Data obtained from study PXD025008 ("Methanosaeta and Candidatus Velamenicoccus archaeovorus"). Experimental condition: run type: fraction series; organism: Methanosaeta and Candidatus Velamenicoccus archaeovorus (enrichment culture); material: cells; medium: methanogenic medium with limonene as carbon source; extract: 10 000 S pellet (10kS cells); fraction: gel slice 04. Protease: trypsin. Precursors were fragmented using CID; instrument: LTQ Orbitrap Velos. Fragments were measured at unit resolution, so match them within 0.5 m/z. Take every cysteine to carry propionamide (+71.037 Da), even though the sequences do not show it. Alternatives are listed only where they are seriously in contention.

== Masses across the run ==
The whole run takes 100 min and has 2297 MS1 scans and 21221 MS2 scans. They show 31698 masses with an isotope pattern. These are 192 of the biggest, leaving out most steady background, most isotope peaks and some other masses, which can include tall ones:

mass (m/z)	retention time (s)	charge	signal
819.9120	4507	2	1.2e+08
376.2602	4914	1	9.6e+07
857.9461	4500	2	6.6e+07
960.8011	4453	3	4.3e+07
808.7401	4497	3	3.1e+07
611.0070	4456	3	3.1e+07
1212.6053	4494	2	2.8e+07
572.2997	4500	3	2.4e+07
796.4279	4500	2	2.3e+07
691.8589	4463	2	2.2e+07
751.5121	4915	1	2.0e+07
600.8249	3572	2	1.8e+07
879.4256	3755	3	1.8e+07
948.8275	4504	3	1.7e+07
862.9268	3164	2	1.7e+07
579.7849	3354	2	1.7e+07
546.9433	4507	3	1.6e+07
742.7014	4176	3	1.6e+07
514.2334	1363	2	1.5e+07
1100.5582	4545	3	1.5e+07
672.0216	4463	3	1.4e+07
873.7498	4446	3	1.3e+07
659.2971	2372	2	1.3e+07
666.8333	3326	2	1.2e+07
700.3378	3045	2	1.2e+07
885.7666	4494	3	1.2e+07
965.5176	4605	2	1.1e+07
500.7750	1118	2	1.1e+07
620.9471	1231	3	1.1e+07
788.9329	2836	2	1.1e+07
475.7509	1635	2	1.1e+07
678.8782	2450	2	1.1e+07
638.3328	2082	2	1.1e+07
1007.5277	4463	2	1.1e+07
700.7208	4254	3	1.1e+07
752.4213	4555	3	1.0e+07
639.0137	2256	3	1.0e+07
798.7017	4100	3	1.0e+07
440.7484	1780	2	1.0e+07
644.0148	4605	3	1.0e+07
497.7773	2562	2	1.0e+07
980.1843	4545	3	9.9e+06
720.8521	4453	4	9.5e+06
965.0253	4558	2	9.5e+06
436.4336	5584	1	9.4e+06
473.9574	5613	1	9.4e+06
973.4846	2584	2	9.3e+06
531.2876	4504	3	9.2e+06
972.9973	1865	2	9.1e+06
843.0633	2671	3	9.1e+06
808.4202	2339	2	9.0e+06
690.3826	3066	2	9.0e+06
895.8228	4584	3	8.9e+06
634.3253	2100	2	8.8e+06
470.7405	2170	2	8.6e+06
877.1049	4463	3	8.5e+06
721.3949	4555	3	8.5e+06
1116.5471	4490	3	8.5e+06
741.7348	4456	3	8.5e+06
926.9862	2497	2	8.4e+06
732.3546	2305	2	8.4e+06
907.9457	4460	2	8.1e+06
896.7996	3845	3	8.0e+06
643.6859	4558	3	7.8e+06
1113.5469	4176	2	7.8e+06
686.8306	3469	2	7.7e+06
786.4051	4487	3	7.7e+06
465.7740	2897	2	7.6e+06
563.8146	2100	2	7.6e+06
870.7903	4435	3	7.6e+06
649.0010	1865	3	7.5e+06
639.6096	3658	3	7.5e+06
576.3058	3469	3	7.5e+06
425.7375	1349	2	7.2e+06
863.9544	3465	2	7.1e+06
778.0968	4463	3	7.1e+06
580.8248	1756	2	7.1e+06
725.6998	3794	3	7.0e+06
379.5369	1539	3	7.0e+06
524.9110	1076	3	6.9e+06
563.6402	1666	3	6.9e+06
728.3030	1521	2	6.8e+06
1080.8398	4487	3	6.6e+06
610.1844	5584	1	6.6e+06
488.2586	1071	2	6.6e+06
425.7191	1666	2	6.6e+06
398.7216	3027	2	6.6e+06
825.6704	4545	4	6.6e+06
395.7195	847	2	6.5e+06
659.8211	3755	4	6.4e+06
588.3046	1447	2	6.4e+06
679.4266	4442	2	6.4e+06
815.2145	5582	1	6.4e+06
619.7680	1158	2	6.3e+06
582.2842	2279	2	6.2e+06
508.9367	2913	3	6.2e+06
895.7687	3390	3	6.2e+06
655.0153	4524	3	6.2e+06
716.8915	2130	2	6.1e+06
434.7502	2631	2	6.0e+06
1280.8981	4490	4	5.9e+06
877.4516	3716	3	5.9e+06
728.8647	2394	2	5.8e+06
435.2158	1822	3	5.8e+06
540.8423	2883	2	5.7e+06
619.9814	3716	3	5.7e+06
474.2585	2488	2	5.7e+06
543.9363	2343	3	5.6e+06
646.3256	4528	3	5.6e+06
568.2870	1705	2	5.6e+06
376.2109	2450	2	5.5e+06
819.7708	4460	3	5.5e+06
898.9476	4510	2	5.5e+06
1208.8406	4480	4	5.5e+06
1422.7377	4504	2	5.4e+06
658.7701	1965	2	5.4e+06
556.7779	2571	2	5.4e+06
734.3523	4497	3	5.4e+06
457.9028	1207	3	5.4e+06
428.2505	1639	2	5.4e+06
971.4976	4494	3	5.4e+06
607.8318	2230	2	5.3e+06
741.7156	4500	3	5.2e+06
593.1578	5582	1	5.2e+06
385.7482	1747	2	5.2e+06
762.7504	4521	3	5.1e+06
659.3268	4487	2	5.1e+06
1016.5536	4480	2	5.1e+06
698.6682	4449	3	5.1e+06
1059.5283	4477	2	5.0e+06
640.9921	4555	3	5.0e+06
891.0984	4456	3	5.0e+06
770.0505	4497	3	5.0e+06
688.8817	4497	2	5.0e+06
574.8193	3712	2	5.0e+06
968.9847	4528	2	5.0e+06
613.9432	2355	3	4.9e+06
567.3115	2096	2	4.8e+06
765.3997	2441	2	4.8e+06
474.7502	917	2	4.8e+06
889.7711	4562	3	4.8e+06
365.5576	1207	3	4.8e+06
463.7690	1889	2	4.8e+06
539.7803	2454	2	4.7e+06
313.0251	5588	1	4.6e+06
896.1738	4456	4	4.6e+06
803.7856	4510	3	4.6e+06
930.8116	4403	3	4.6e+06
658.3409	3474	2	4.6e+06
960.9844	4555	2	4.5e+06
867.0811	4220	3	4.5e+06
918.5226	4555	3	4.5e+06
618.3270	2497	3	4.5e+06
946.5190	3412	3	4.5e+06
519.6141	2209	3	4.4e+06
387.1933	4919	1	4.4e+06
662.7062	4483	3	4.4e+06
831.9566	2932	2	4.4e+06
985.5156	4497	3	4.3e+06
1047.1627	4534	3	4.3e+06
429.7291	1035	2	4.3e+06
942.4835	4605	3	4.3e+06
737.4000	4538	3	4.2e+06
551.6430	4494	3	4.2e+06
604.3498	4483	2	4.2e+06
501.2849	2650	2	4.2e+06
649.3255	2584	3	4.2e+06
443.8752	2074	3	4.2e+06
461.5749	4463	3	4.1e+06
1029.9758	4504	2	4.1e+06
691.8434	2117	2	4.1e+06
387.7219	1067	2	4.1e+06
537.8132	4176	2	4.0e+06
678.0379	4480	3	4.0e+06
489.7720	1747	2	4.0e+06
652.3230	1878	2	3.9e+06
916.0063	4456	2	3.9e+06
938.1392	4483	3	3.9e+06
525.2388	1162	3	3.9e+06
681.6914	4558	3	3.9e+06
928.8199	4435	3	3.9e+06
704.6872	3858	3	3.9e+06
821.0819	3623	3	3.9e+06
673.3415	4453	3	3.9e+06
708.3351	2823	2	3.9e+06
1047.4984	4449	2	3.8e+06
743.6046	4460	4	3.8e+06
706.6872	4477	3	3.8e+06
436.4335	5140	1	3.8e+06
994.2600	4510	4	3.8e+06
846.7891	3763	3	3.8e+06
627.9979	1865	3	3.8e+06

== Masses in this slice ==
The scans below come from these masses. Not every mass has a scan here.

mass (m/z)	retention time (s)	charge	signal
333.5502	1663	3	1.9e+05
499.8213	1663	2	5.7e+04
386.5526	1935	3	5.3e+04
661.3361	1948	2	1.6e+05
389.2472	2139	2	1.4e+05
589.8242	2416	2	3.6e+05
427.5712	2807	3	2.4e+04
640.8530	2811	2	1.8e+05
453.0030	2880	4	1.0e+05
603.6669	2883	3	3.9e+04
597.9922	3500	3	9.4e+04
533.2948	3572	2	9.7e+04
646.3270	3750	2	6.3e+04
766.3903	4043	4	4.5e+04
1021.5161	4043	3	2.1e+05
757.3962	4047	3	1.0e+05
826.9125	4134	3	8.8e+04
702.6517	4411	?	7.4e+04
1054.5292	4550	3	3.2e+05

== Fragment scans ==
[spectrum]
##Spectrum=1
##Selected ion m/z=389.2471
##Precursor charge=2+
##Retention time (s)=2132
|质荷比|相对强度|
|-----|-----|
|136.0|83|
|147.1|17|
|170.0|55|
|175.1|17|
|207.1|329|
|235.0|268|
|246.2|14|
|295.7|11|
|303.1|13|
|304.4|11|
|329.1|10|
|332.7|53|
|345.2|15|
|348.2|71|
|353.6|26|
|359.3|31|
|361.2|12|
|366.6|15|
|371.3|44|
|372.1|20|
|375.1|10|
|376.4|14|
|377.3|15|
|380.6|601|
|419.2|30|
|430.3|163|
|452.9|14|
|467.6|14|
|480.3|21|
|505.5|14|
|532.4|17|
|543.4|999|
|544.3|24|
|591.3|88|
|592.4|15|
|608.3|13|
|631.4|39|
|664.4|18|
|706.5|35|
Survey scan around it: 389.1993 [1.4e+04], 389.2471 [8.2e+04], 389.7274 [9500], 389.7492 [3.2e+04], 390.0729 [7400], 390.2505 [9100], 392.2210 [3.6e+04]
Peptide call: AYLALVK
Conf.: almost certain, 99%
Other candidates: n/a
What each peak is:
imm. Y 136.0
a2 207.1
b2 235.0
b3 348.2
y6++ 353.6
y3 359.3
p-H2O++ 380.6
b4 419.2
y4 430.3
y5 543.4
y5 M+1 544.3
b6 631.4
y6 706.5

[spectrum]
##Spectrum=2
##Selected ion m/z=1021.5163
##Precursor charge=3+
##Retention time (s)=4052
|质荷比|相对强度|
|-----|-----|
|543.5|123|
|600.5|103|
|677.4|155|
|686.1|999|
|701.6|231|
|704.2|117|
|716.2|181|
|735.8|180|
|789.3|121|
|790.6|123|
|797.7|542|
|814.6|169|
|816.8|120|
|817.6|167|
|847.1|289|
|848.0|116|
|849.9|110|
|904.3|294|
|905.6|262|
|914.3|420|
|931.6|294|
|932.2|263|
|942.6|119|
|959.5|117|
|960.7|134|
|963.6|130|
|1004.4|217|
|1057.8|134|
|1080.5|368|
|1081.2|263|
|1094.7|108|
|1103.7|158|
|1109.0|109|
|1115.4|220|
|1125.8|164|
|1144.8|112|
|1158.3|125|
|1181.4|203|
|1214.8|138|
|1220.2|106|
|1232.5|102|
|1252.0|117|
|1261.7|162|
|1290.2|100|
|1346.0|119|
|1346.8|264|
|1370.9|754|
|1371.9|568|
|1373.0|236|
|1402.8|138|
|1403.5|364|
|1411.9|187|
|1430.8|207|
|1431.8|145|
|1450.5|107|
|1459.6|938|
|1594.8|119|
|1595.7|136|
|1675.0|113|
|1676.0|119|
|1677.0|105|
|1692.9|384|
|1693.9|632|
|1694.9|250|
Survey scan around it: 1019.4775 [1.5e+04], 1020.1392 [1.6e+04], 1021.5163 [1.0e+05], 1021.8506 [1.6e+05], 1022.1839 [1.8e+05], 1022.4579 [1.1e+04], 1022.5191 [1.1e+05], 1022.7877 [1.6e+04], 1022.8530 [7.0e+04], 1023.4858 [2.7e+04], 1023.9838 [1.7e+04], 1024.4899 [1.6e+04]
Peptide call: TQALGTMSNPGSDGIYVPESDGALTGGILIK
Conf.: highly likely, 90%
Other candidates: n/a
What each peak is:
y5 543.5
y6 600.5
y14++ 686.1
y7 701.6
b15++ 716.2
y15++ 735.8
b8 790.6
b16++ 797.7
y8 814.6
b17++ 847.1
y10 942.6
y19++ 959.5
y11 1057.8
y22++ 1080.5
y12 1144.8
b25++ 1232.5
b28++ 1346.0
y14 1370.9
y14 M+1 1371.9
b15 1430.8
b15 M+1 1431.8
b17 1692.9

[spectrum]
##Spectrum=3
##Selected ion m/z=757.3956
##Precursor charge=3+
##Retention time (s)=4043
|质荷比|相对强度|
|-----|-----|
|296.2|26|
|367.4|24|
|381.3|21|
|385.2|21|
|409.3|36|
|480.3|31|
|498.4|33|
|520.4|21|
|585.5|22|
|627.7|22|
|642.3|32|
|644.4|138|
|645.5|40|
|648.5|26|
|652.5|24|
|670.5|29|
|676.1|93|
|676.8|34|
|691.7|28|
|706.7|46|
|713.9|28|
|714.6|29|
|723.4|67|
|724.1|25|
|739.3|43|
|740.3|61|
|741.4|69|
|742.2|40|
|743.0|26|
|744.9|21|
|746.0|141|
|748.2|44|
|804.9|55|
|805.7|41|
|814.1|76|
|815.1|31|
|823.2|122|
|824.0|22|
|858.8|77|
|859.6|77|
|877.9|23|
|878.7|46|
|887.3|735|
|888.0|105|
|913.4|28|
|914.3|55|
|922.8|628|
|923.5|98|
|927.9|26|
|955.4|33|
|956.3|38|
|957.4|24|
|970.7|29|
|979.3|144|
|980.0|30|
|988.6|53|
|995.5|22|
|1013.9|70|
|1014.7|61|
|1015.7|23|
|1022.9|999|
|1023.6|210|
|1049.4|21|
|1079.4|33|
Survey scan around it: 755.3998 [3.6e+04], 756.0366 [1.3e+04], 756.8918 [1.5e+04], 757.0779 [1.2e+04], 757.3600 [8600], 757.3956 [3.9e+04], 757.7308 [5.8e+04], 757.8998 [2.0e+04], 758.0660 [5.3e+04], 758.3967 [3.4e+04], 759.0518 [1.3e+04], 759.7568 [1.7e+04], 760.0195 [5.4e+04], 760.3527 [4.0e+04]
Peptide call: LLSIAGAYWHGIETNPMLQR
Conf.: almost certain, 99%
Other candidates: n/a
What each peak is:
b5 498.4
y5 644.4
y5 M+1 645.5
y11++ 648.5
y18-H2O+++ 676.1
y13++ 823.2
y15++ 887.3
y16++ 922.8
y17++ 979.3
y8 988.6
y18++ 1022.9

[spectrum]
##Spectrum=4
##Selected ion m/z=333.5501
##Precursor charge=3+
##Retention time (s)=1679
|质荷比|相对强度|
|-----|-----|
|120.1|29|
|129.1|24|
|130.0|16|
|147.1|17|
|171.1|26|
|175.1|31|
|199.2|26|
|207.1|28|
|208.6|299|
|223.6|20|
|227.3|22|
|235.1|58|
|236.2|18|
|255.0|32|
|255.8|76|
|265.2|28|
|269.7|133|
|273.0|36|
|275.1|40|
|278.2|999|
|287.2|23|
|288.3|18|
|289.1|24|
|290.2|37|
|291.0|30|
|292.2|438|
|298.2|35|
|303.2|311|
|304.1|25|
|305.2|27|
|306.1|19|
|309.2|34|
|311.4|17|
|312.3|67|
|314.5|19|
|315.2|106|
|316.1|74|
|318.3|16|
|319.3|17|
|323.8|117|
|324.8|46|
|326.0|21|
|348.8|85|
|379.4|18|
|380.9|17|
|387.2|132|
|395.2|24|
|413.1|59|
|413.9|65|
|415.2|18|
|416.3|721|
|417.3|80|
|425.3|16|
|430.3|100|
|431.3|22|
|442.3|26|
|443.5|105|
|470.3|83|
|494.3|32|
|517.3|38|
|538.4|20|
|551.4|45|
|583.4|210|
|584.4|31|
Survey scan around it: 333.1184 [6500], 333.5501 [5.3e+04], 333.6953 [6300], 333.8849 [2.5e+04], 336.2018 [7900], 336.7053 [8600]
Peptide call: IKDLIIQR
Conf.: almost certain, 98%
Other candidates: n/a
What each peak is:
y1 175.1
y3++ 208.6
b5++ 292.2
y2 303.2
b6++ 348.8
y3 416.3
y3 M+1 417.3
y7++ 443.5
b4 470.3
b5 583.4
b5 M+1 584.4

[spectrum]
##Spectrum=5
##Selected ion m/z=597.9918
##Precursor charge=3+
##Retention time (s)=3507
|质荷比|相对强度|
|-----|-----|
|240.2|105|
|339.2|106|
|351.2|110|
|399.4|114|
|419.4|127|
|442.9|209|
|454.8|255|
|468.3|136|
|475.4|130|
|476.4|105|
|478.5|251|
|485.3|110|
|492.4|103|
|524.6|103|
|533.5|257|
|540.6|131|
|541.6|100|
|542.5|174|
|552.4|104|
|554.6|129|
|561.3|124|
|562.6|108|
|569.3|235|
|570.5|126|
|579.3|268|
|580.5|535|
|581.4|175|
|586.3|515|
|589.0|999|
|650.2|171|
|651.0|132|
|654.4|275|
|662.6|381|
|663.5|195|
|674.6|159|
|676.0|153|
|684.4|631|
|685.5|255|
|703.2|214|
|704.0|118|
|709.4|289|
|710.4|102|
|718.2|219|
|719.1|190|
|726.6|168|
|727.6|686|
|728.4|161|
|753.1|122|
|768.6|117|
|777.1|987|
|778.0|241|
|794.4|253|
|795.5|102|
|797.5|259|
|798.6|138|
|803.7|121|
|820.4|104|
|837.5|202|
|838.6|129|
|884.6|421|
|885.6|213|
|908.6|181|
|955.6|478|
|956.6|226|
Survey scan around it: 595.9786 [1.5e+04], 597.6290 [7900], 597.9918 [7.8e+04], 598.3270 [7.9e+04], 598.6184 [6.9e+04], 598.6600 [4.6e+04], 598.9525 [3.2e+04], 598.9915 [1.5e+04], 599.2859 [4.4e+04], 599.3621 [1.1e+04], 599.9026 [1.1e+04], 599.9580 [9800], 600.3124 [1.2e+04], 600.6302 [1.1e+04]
Peptide call: [Gln->pyro-Glu]-QKVEQLQASIDFFKK
Conf.: almost certain, 99%
Other candidates: n/a
What each peak is:
b2 240.2
b3 339.2
b7++ 419.4
y7++ 442.9
b8++ 454.8
b4 468.3
y8++ 478.5
y9++ 542.5
y4 569.3
b5-NH3 579.3
y11++ 662.6
y5 684.4
y5 M+1 685.5
b6 709.4
b6 M+1 710.4
y12++ 727.6
y13++ 777.1
y6 797.5
y6 M+1 798.6
b7 837.5
b7 M+1 838.6
y7 884.6
y7 M+1 885.6
b8 908.6
y8 955.6
y8 M+1 956.6

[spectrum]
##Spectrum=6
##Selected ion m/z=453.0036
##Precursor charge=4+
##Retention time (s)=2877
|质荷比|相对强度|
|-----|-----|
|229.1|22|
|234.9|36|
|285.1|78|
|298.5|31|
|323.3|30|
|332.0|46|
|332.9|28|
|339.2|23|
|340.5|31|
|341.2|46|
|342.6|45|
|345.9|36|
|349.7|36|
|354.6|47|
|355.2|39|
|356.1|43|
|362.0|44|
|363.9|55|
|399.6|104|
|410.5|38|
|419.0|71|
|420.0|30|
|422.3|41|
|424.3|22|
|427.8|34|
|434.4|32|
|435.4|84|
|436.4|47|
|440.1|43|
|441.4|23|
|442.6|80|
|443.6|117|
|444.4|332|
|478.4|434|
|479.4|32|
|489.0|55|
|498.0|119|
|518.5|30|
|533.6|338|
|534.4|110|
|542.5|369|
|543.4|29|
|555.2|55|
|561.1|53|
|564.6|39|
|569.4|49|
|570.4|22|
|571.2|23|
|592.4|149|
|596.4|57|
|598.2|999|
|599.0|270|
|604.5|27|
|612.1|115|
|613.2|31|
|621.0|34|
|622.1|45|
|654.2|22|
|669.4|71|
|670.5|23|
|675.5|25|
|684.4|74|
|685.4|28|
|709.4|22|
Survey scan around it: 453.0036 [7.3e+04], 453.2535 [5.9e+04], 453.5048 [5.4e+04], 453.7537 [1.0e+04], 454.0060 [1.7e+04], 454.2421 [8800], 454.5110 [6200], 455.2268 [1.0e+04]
Against scan 5, this peptide measures about 17.03 Da heavier. Shared peaks include scan 5's y4, y5, y8++ and y9++.
Peptide call: QKVEQLQASIDFFKK
Conf.: almost certain, 99%
Other candidates: n/a
What each peak is:
y6++ or y10+++ 399.6
y3 422.3
y7++ or y11+++ 442.6
y8++ 478.4
b9-H2O++ 498.0
y9++ 542.5
y4 569.4
y4 M+1 570.4
b11-H2O++ 612.1
y5 684.4
y5 M+1 685.4

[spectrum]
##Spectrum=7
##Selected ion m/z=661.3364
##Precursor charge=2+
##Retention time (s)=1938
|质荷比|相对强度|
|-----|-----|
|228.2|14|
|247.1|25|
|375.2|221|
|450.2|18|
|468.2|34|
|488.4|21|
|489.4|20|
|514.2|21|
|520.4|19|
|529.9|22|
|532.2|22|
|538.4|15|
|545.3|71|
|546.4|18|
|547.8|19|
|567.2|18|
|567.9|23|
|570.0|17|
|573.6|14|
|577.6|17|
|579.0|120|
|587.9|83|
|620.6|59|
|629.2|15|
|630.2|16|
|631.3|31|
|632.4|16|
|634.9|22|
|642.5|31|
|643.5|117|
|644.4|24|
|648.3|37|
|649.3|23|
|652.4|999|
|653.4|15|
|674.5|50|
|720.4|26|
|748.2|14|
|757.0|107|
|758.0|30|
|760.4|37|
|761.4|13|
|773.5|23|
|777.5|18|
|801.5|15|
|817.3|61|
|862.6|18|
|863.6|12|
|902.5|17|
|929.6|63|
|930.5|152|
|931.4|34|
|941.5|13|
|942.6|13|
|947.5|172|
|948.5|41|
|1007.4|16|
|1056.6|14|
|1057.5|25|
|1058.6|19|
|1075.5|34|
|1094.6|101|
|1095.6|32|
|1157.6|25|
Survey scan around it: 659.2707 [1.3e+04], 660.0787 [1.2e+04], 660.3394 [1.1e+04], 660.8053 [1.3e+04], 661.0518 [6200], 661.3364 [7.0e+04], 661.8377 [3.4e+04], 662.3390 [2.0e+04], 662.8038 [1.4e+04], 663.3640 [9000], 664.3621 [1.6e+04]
Peptide call: QVSSM[Oxidation]VEGIKVE
Conf.: almost certain, 99%
Other candidates: n/a
What each peak is:
y2 247.1
y3 375.2
y4 488.4
b5-NH3 532.2
y5 545.3
y5 M+1 546.4
b11-H2O++ 579.0
b11++ 587.9
b6-NH3 631.3
b6-NH3 M+1 632.4
b6 648.3
p-H2O++ 652.4
y6 674.5
b7-NH3 760.4
b7-NH3 M+1 761.4
y7 773.5
b8-NH3 817.3
b9-H2O 929.6
b9-NH3 930.5
b9-NH3 M+1 931.4
b9 947.5
b9 M+1 948.5
b10-H2O 1057.5
b10 1075.5
y10 1094.6
y10 M+1 1095.6
b11-NH3 1157.6

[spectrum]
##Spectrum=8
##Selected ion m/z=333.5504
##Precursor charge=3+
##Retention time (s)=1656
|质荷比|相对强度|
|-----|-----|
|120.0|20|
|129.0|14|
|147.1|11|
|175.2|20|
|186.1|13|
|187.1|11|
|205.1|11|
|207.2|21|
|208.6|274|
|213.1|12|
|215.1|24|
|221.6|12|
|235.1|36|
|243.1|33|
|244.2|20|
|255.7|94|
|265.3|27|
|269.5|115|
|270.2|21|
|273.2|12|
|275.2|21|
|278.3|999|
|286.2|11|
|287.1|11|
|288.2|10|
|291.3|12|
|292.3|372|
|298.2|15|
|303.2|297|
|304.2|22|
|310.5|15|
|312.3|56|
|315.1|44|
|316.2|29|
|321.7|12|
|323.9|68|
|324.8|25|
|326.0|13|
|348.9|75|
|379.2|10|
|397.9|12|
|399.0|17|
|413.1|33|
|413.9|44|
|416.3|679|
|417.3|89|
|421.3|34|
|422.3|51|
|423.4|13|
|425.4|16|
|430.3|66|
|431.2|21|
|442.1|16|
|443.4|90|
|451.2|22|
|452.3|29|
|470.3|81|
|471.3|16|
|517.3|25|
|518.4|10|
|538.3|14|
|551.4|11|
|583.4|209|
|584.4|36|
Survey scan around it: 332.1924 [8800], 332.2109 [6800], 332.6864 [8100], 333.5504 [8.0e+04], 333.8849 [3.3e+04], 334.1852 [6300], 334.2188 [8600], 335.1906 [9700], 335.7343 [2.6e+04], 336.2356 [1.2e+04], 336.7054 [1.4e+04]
The same precursor as scan 4 and at about the same time. Shared peaks include that scan's b4, b5, b5++, b6++, y2, y3, y3++ and y7++.
Peptide call: IKDLIIQR
Conf.: almost certain, 99%
Other candidates: n/a
What each peak is:
y3++ 208.6
y4++ 265.3
b5++ 292.3
y2 303.2
b6++ 348.9
y3 416.3
y3 M+1 417.3
y7++ 443.4
b4 470.3
b4 M+1 471.3
b5 583.4
b5 M+1 584.4

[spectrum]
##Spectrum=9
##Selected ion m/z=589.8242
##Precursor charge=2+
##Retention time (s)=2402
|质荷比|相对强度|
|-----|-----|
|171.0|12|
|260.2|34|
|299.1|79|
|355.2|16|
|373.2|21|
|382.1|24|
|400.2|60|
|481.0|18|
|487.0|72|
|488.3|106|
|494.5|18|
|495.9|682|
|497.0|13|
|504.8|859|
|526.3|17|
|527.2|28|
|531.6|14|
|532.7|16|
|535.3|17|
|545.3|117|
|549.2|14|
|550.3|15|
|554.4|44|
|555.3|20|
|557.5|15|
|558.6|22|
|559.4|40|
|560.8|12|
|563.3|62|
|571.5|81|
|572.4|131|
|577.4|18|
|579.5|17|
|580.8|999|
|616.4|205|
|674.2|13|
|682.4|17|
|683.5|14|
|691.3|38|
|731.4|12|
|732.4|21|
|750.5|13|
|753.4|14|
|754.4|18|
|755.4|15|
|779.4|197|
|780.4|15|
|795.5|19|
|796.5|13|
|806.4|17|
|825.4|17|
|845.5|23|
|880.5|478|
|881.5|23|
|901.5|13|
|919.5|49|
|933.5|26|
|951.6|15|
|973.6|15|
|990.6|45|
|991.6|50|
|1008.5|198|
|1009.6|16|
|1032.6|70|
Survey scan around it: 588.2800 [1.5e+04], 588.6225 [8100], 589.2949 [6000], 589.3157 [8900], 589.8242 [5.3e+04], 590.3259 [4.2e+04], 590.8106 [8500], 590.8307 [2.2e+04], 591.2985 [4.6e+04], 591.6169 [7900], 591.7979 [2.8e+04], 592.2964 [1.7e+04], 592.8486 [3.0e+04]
Peptide call: AVQTYQDILK
Conf.: almost certain, 99%
Other candidates: n/a
What each peak is:
y2 260.2
b3 299.1
y3 373.2
b4-H2O 382.1
b4 400.2
y4 488.3
y8-H2O++ 495.9
y8++ 504.8
b5-H2O 545.3
y9++ 554.4
b5 563.3
p-H2O++ 580.8
y5 616.4
b6 691.3
y6 779.4
y6 M+1 780.4
y7 880.5
y7 M+1 881.5
b8 919.5
y8-H2O 990.6
y8-NH3 991.6
y8 1008.5
y8 M+1 1009.6
b9 1032.6

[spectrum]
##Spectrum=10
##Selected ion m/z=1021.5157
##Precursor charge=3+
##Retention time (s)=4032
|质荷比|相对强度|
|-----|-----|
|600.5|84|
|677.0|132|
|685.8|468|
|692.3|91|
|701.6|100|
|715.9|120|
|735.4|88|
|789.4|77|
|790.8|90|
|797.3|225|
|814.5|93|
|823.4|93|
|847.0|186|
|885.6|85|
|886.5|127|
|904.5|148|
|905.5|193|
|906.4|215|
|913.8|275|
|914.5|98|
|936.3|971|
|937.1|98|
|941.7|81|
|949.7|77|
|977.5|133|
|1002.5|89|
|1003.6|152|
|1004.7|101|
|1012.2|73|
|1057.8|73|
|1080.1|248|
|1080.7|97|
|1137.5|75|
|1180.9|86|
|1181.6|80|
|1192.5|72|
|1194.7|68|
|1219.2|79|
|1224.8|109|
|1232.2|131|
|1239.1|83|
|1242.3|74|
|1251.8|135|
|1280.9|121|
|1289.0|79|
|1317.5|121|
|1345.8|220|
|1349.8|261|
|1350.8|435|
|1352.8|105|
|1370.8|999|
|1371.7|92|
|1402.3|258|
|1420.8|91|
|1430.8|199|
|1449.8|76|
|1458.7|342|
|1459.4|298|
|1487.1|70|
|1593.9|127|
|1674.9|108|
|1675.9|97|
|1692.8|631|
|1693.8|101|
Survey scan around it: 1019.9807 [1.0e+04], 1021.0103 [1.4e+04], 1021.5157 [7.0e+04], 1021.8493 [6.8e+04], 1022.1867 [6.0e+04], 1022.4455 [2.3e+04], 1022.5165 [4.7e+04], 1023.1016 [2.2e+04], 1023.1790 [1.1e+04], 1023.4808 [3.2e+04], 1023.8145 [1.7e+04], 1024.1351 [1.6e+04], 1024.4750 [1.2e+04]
The same precursor as scan 2 and at about the same time. Recurring here: that scan's y6, y7, y8, y11, y14, y14++, y15++ and y22++.
Peptide call: TQALGTMSNPGSDGIYVPESDGALTGGILIK
Conf.: highly likely, 90%
Other candidates: n/a
What each peak is:
y6 600.5
y14++ 685.8
y7 701.6
b15++ 715.9
y15++ 735.4
b16++ 797.3
y8 814.5
b17++ 847.0
y9 885.6
b9-H2O or b18-H2O++ 886.5
b9 904.5
y11 1057.8
y22++ 1080.1
y23++ 1137.5
y24++ 1180.9
b24++ 1181.6
b25++ 1232.2
b26-H2O++ 1251.8
b27++ 1289.0
b14 1317.5
b28++ 1345.8
y14-H2O 1352.8
y14 1370.8
y14 M+1 1371.7
b29++ 1402.3
b15 1430.8
b30-H2O++ 1449.8
b30++ 1458.7
b16 1593.9
b17 1692.8
b17 M+1 1693.8

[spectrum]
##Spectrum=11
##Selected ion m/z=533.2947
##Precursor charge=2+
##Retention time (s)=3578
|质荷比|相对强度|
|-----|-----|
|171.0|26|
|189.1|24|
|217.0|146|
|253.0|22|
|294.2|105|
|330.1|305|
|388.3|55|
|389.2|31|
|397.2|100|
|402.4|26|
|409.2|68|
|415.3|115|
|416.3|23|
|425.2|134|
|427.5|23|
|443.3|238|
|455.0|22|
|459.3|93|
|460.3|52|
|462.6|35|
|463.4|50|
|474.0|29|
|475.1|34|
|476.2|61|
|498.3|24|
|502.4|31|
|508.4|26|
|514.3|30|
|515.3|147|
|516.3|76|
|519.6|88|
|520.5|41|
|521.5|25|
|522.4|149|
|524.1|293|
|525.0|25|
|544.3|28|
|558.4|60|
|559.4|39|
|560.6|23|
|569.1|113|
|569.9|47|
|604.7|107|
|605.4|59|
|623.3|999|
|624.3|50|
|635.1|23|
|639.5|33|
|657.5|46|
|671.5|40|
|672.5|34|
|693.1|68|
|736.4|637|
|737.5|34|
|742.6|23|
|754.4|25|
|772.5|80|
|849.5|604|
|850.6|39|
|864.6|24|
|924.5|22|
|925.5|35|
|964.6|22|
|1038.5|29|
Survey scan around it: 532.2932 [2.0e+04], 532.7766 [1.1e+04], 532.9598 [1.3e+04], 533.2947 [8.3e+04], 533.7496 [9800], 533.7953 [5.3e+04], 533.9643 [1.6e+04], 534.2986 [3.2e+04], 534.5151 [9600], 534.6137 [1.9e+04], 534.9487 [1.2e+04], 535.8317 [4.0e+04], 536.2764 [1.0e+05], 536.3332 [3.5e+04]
Peptide call: TDLITLDFK
Conf.: almost certain, 99%
Other candidates: n/a
What each peak is:
a2 189.1
b2 217.0
y2 294.2
b3 330.1
y3 409.2
a4 415.3
b4-H2O or y7++ 425.2
b4 443.3
y4 522.4
p-H2O++ 524.1
b5 544.3
y5 623.3
y5 M+1 624.3
b6 657.5
y6 736.4
y6 M+1 737.5
b7-H2O 754.4
b7 772.5
y7 849.5
y7 M+1 850.6
y8 964.6

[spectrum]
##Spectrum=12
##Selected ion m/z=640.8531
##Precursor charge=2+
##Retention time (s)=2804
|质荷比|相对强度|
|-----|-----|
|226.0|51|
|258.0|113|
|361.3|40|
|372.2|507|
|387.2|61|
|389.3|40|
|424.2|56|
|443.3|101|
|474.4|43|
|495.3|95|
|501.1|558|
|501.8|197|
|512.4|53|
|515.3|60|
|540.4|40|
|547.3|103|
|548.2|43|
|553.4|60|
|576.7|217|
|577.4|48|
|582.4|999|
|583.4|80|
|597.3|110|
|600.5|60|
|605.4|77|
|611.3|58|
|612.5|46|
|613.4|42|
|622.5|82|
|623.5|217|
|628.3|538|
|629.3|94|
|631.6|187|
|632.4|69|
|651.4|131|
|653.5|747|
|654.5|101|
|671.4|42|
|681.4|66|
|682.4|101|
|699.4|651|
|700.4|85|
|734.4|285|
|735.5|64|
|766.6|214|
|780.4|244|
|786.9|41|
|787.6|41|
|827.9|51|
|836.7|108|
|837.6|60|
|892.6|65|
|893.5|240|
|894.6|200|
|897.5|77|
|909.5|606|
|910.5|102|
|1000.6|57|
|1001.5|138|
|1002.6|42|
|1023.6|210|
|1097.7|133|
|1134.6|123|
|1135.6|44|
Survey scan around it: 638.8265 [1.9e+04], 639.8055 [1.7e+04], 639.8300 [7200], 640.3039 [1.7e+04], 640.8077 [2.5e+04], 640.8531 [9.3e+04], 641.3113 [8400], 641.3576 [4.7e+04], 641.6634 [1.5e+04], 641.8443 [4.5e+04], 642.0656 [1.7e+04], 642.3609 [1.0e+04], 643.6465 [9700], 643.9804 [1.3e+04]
Peptide call: AWEQLAPLPQK
Conf.: almost certain, 99%
Other candidates: n/a
What each peak is:
b2 258.0
y3 372.2
b3 387.2
y9++ 512.4
b4 515.3
y5 582.4
y5 M+1 583.4
y10++ 605.4
b5-NH3 611.3
b5 628.3
b5 M+1 629.3
y6 653.5
y6 M+1 654.5
a6 671.4
b6-H2O 681.4
b6-NH3 682.4
b6 699.4
b6 M+1 700.4
y7 766.6
b8-NH3 892.6
y8 894.6
b8 909.5
b8 M+1 910.5
y9 1023.6
b10 1134.6
b10 M+1 1135.6

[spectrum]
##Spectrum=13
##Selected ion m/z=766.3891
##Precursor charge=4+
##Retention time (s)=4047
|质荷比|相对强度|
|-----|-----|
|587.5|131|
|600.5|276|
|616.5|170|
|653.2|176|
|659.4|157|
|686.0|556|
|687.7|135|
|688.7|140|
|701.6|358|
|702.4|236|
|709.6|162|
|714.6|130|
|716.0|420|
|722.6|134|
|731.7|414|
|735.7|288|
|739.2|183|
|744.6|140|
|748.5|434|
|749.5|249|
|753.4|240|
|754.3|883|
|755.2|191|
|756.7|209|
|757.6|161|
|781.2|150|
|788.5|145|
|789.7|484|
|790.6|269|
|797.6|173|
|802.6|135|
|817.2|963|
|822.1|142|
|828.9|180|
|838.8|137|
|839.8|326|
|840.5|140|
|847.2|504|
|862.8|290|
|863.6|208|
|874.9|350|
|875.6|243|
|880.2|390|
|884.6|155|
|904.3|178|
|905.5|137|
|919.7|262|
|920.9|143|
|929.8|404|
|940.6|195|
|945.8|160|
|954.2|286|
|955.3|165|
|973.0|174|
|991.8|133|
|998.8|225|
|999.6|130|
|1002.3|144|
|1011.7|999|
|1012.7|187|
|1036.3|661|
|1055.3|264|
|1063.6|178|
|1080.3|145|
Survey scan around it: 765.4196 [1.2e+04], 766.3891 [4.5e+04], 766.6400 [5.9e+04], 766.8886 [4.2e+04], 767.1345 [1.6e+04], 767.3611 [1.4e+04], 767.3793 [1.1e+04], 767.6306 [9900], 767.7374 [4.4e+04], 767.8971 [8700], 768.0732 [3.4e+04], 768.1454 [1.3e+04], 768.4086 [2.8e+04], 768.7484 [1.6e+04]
Same neutral mass as scan 2, at another charge and at about the same time. Shared peaks include that scan's b15++, b17++, y6, y7, y14++, y15++ and y22++.
Peptide call: TQALGTMSNPGSDGIYVPESDGALTGGILIK
Conf.: about even, 60%
Other candidates: n/a
What each peak is:
y6 600.5
y14++ 686.0
y7 701.6
b15++ 716.0
y15++ 735.7
b16++ or y8-NH3 797.6
y16++ 817.2
b17++ 847.2
y22++ 1080.3

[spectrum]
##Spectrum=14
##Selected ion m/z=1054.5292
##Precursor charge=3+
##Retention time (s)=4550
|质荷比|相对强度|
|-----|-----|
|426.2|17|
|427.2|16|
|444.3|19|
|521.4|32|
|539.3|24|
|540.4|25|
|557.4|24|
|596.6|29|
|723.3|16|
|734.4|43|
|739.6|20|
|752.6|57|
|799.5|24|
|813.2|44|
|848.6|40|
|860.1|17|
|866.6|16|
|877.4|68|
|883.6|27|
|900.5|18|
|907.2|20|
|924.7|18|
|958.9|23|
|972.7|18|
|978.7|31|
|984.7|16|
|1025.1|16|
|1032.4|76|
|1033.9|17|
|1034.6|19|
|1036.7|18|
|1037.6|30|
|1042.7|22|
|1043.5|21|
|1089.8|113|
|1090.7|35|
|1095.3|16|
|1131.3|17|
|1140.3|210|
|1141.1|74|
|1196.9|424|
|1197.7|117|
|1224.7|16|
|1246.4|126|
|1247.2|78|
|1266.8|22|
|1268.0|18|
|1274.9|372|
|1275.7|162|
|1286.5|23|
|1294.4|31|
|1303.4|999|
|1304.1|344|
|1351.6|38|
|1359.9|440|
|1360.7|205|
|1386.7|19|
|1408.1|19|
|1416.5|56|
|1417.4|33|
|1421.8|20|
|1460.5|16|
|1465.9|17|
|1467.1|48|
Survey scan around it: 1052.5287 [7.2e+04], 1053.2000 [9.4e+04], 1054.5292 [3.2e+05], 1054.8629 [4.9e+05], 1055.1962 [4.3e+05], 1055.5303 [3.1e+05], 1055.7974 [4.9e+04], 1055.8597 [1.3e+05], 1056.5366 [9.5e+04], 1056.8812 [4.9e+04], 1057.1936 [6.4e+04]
Peptide call: GTATLLGGVITDFYGAFGQFSGTTPIHGYGR
Conf.: almost certain, 99%
Other candidates: n/a
What each peak is:
b6-H2O 539.3
b6 557.4
y7 799.5
y15++ 813.2
y16++ 848.6
b10 883.6
y20++ 1089.8
y21++ 1140.3
y22++ 1196.9
y23++ or b13 1246.4
y24++ 1274.9
y25++ 1303.4
y26++ 1359.9
y27++ 1416.5

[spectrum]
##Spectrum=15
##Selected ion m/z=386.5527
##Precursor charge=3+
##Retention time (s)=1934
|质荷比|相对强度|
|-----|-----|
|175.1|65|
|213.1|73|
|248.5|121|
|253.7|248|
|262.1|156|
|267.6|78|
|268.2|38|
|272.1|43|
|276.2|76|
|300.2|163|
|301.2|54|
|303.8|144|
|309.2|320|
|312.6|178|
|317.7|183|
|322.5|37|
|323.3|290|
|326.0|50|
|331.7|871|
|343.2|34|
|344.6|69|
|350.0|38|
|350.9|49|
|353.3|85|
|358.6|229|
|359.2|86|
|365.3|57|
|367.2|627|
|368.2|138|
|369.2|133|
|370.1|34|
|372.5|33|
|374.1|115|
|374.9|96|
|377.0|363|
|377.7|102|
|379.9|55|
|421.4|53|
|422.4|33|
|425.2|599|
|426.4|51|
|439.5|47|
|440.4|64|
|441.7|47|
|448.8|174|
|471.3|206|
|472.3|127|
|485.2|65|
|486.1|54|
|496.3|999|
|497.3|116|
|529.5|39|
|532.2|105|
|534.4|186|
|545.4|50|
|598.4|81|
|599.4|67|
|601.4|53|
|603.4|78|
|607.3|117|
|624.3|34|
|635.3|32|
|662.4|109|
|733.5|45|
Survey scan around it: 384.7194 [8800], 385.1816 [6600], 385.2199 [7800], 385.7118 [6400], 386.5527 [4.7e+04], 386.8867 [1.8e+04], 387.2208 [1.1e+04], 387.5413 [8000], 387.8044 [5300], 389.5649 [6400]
Peptide call: LHGLLQAYSR
Conf.: almost certain, 99%
Other candidates: n/a
What each peak is:
y1 175.1
y2 262.1
y5-H2O++ 303.8
y5++ 312.6
b6++ 331.7
b7++ 367.2
b4 421.4
y3 425.2
y3 M+1 426.4
b8++ 448.8
y4 496.3
y4 M+1 497.3
b5 534.4
y5-NH3 607.3
y5 624.3
b6 662.4
b7 733.5

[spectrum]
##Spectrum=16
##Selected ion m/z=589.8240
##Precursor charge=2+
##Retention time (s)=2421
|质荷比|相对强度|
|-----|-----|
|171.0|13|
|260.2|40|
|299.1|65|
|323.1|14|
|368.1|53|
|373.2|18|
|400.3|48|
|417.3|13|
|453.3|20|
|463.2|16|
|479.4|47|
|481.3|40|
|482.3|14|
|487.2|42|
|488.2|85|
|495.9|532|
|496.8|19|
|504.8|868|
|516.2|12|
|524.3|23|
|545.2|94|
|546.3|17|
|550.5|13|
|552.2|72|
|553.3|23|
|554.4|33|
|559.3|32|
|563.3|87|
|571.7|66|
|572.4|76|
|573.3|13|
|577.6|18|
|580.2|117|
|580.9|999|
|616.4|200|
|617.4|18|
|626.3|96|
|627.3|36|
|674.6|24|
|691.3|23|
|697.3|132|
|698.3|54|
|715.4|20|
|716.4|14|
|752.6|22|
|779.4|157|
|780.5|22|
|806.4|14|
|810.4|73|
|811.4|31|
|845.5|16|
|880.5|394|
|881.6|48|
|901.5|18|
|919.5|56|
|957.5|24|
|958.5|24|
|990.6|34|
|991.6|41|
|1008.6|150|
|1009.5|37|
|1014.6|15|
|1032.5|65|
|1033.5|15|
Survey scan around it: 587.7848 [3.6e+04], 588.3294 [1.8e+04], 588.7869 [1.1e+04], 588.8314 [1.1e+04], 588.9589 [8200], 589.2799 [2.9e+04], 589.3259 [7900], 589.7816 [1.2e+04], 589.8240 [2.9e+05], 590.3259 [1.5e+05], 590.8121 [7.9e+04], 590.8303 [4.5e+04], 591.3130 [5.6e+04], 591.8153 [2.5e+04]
Same precursor as scan 9 and at about the same time. Recurring here: that scan's y2, y4, y5, y6, y7, y8, y8++ and y9++.
Peptide call: AVQTYQDILK
Conf.: almost certain, 99%
Other candidates: n/a
What each peak is:
y2 260.2
b3 299.1
b4 400.3
y4 488.2
y8-H2O++ 495.9
y8++ 504.8
b5-H2O 545.2
y9++ 554.4
b5 563.3
p-H2O++ 580.9
y5 616.4
y5 M+1 617.4
b6 691.3
y6 779.4
y6 M+1 780.5
y7 880.5
y7 M+1 881.6
b8-H2O 901.5
b8 919.5
y8-H2O 990.6
y8-NH3 991.6
y8 1008.6
y8 M+1 1009.5
b9 1032.5
b9 M+1 1033.5

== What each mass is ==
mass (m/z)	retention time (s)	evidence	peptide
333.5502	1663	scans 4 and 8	IKDLIIQR
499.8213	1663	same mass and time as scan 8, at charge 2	IKDLIIQR
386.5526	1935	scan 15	LHGLLQAYSR
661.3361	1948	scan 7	QVSSM[Oxidation]VEGIKVE
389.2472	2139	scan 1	AYLALVK
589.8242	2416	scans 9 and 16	AVQTYQDILK
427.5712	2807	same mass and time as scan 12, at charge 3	AWEQLAPLPQK
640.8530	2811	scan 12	AWEQLAPLPQK
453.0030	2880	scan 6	QKVEQLQASIDFFKK
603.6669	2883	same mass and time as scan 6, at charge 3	QKVEQLQASIDFFKK
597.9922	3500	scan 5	[Gln->pyro-Glu]-QKVEQLQASIDFFKK
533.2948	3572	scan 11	TDLITLDFK
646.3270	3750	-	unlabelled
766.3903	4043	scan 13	TQALGTMSNPGSDGIYVPESDGALTGGILIK (uncertain)
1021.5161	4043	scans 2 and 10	TQALGTMSNPGSDGIYVPESDGALTGGILIK
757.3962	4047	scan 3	LLSIAGAYWHGIETNPMLQR
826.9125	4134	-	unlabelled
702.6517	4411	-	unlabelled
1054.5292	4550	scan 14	GTATLLGGVITDFYGAFGQFSGTTPIHGYGR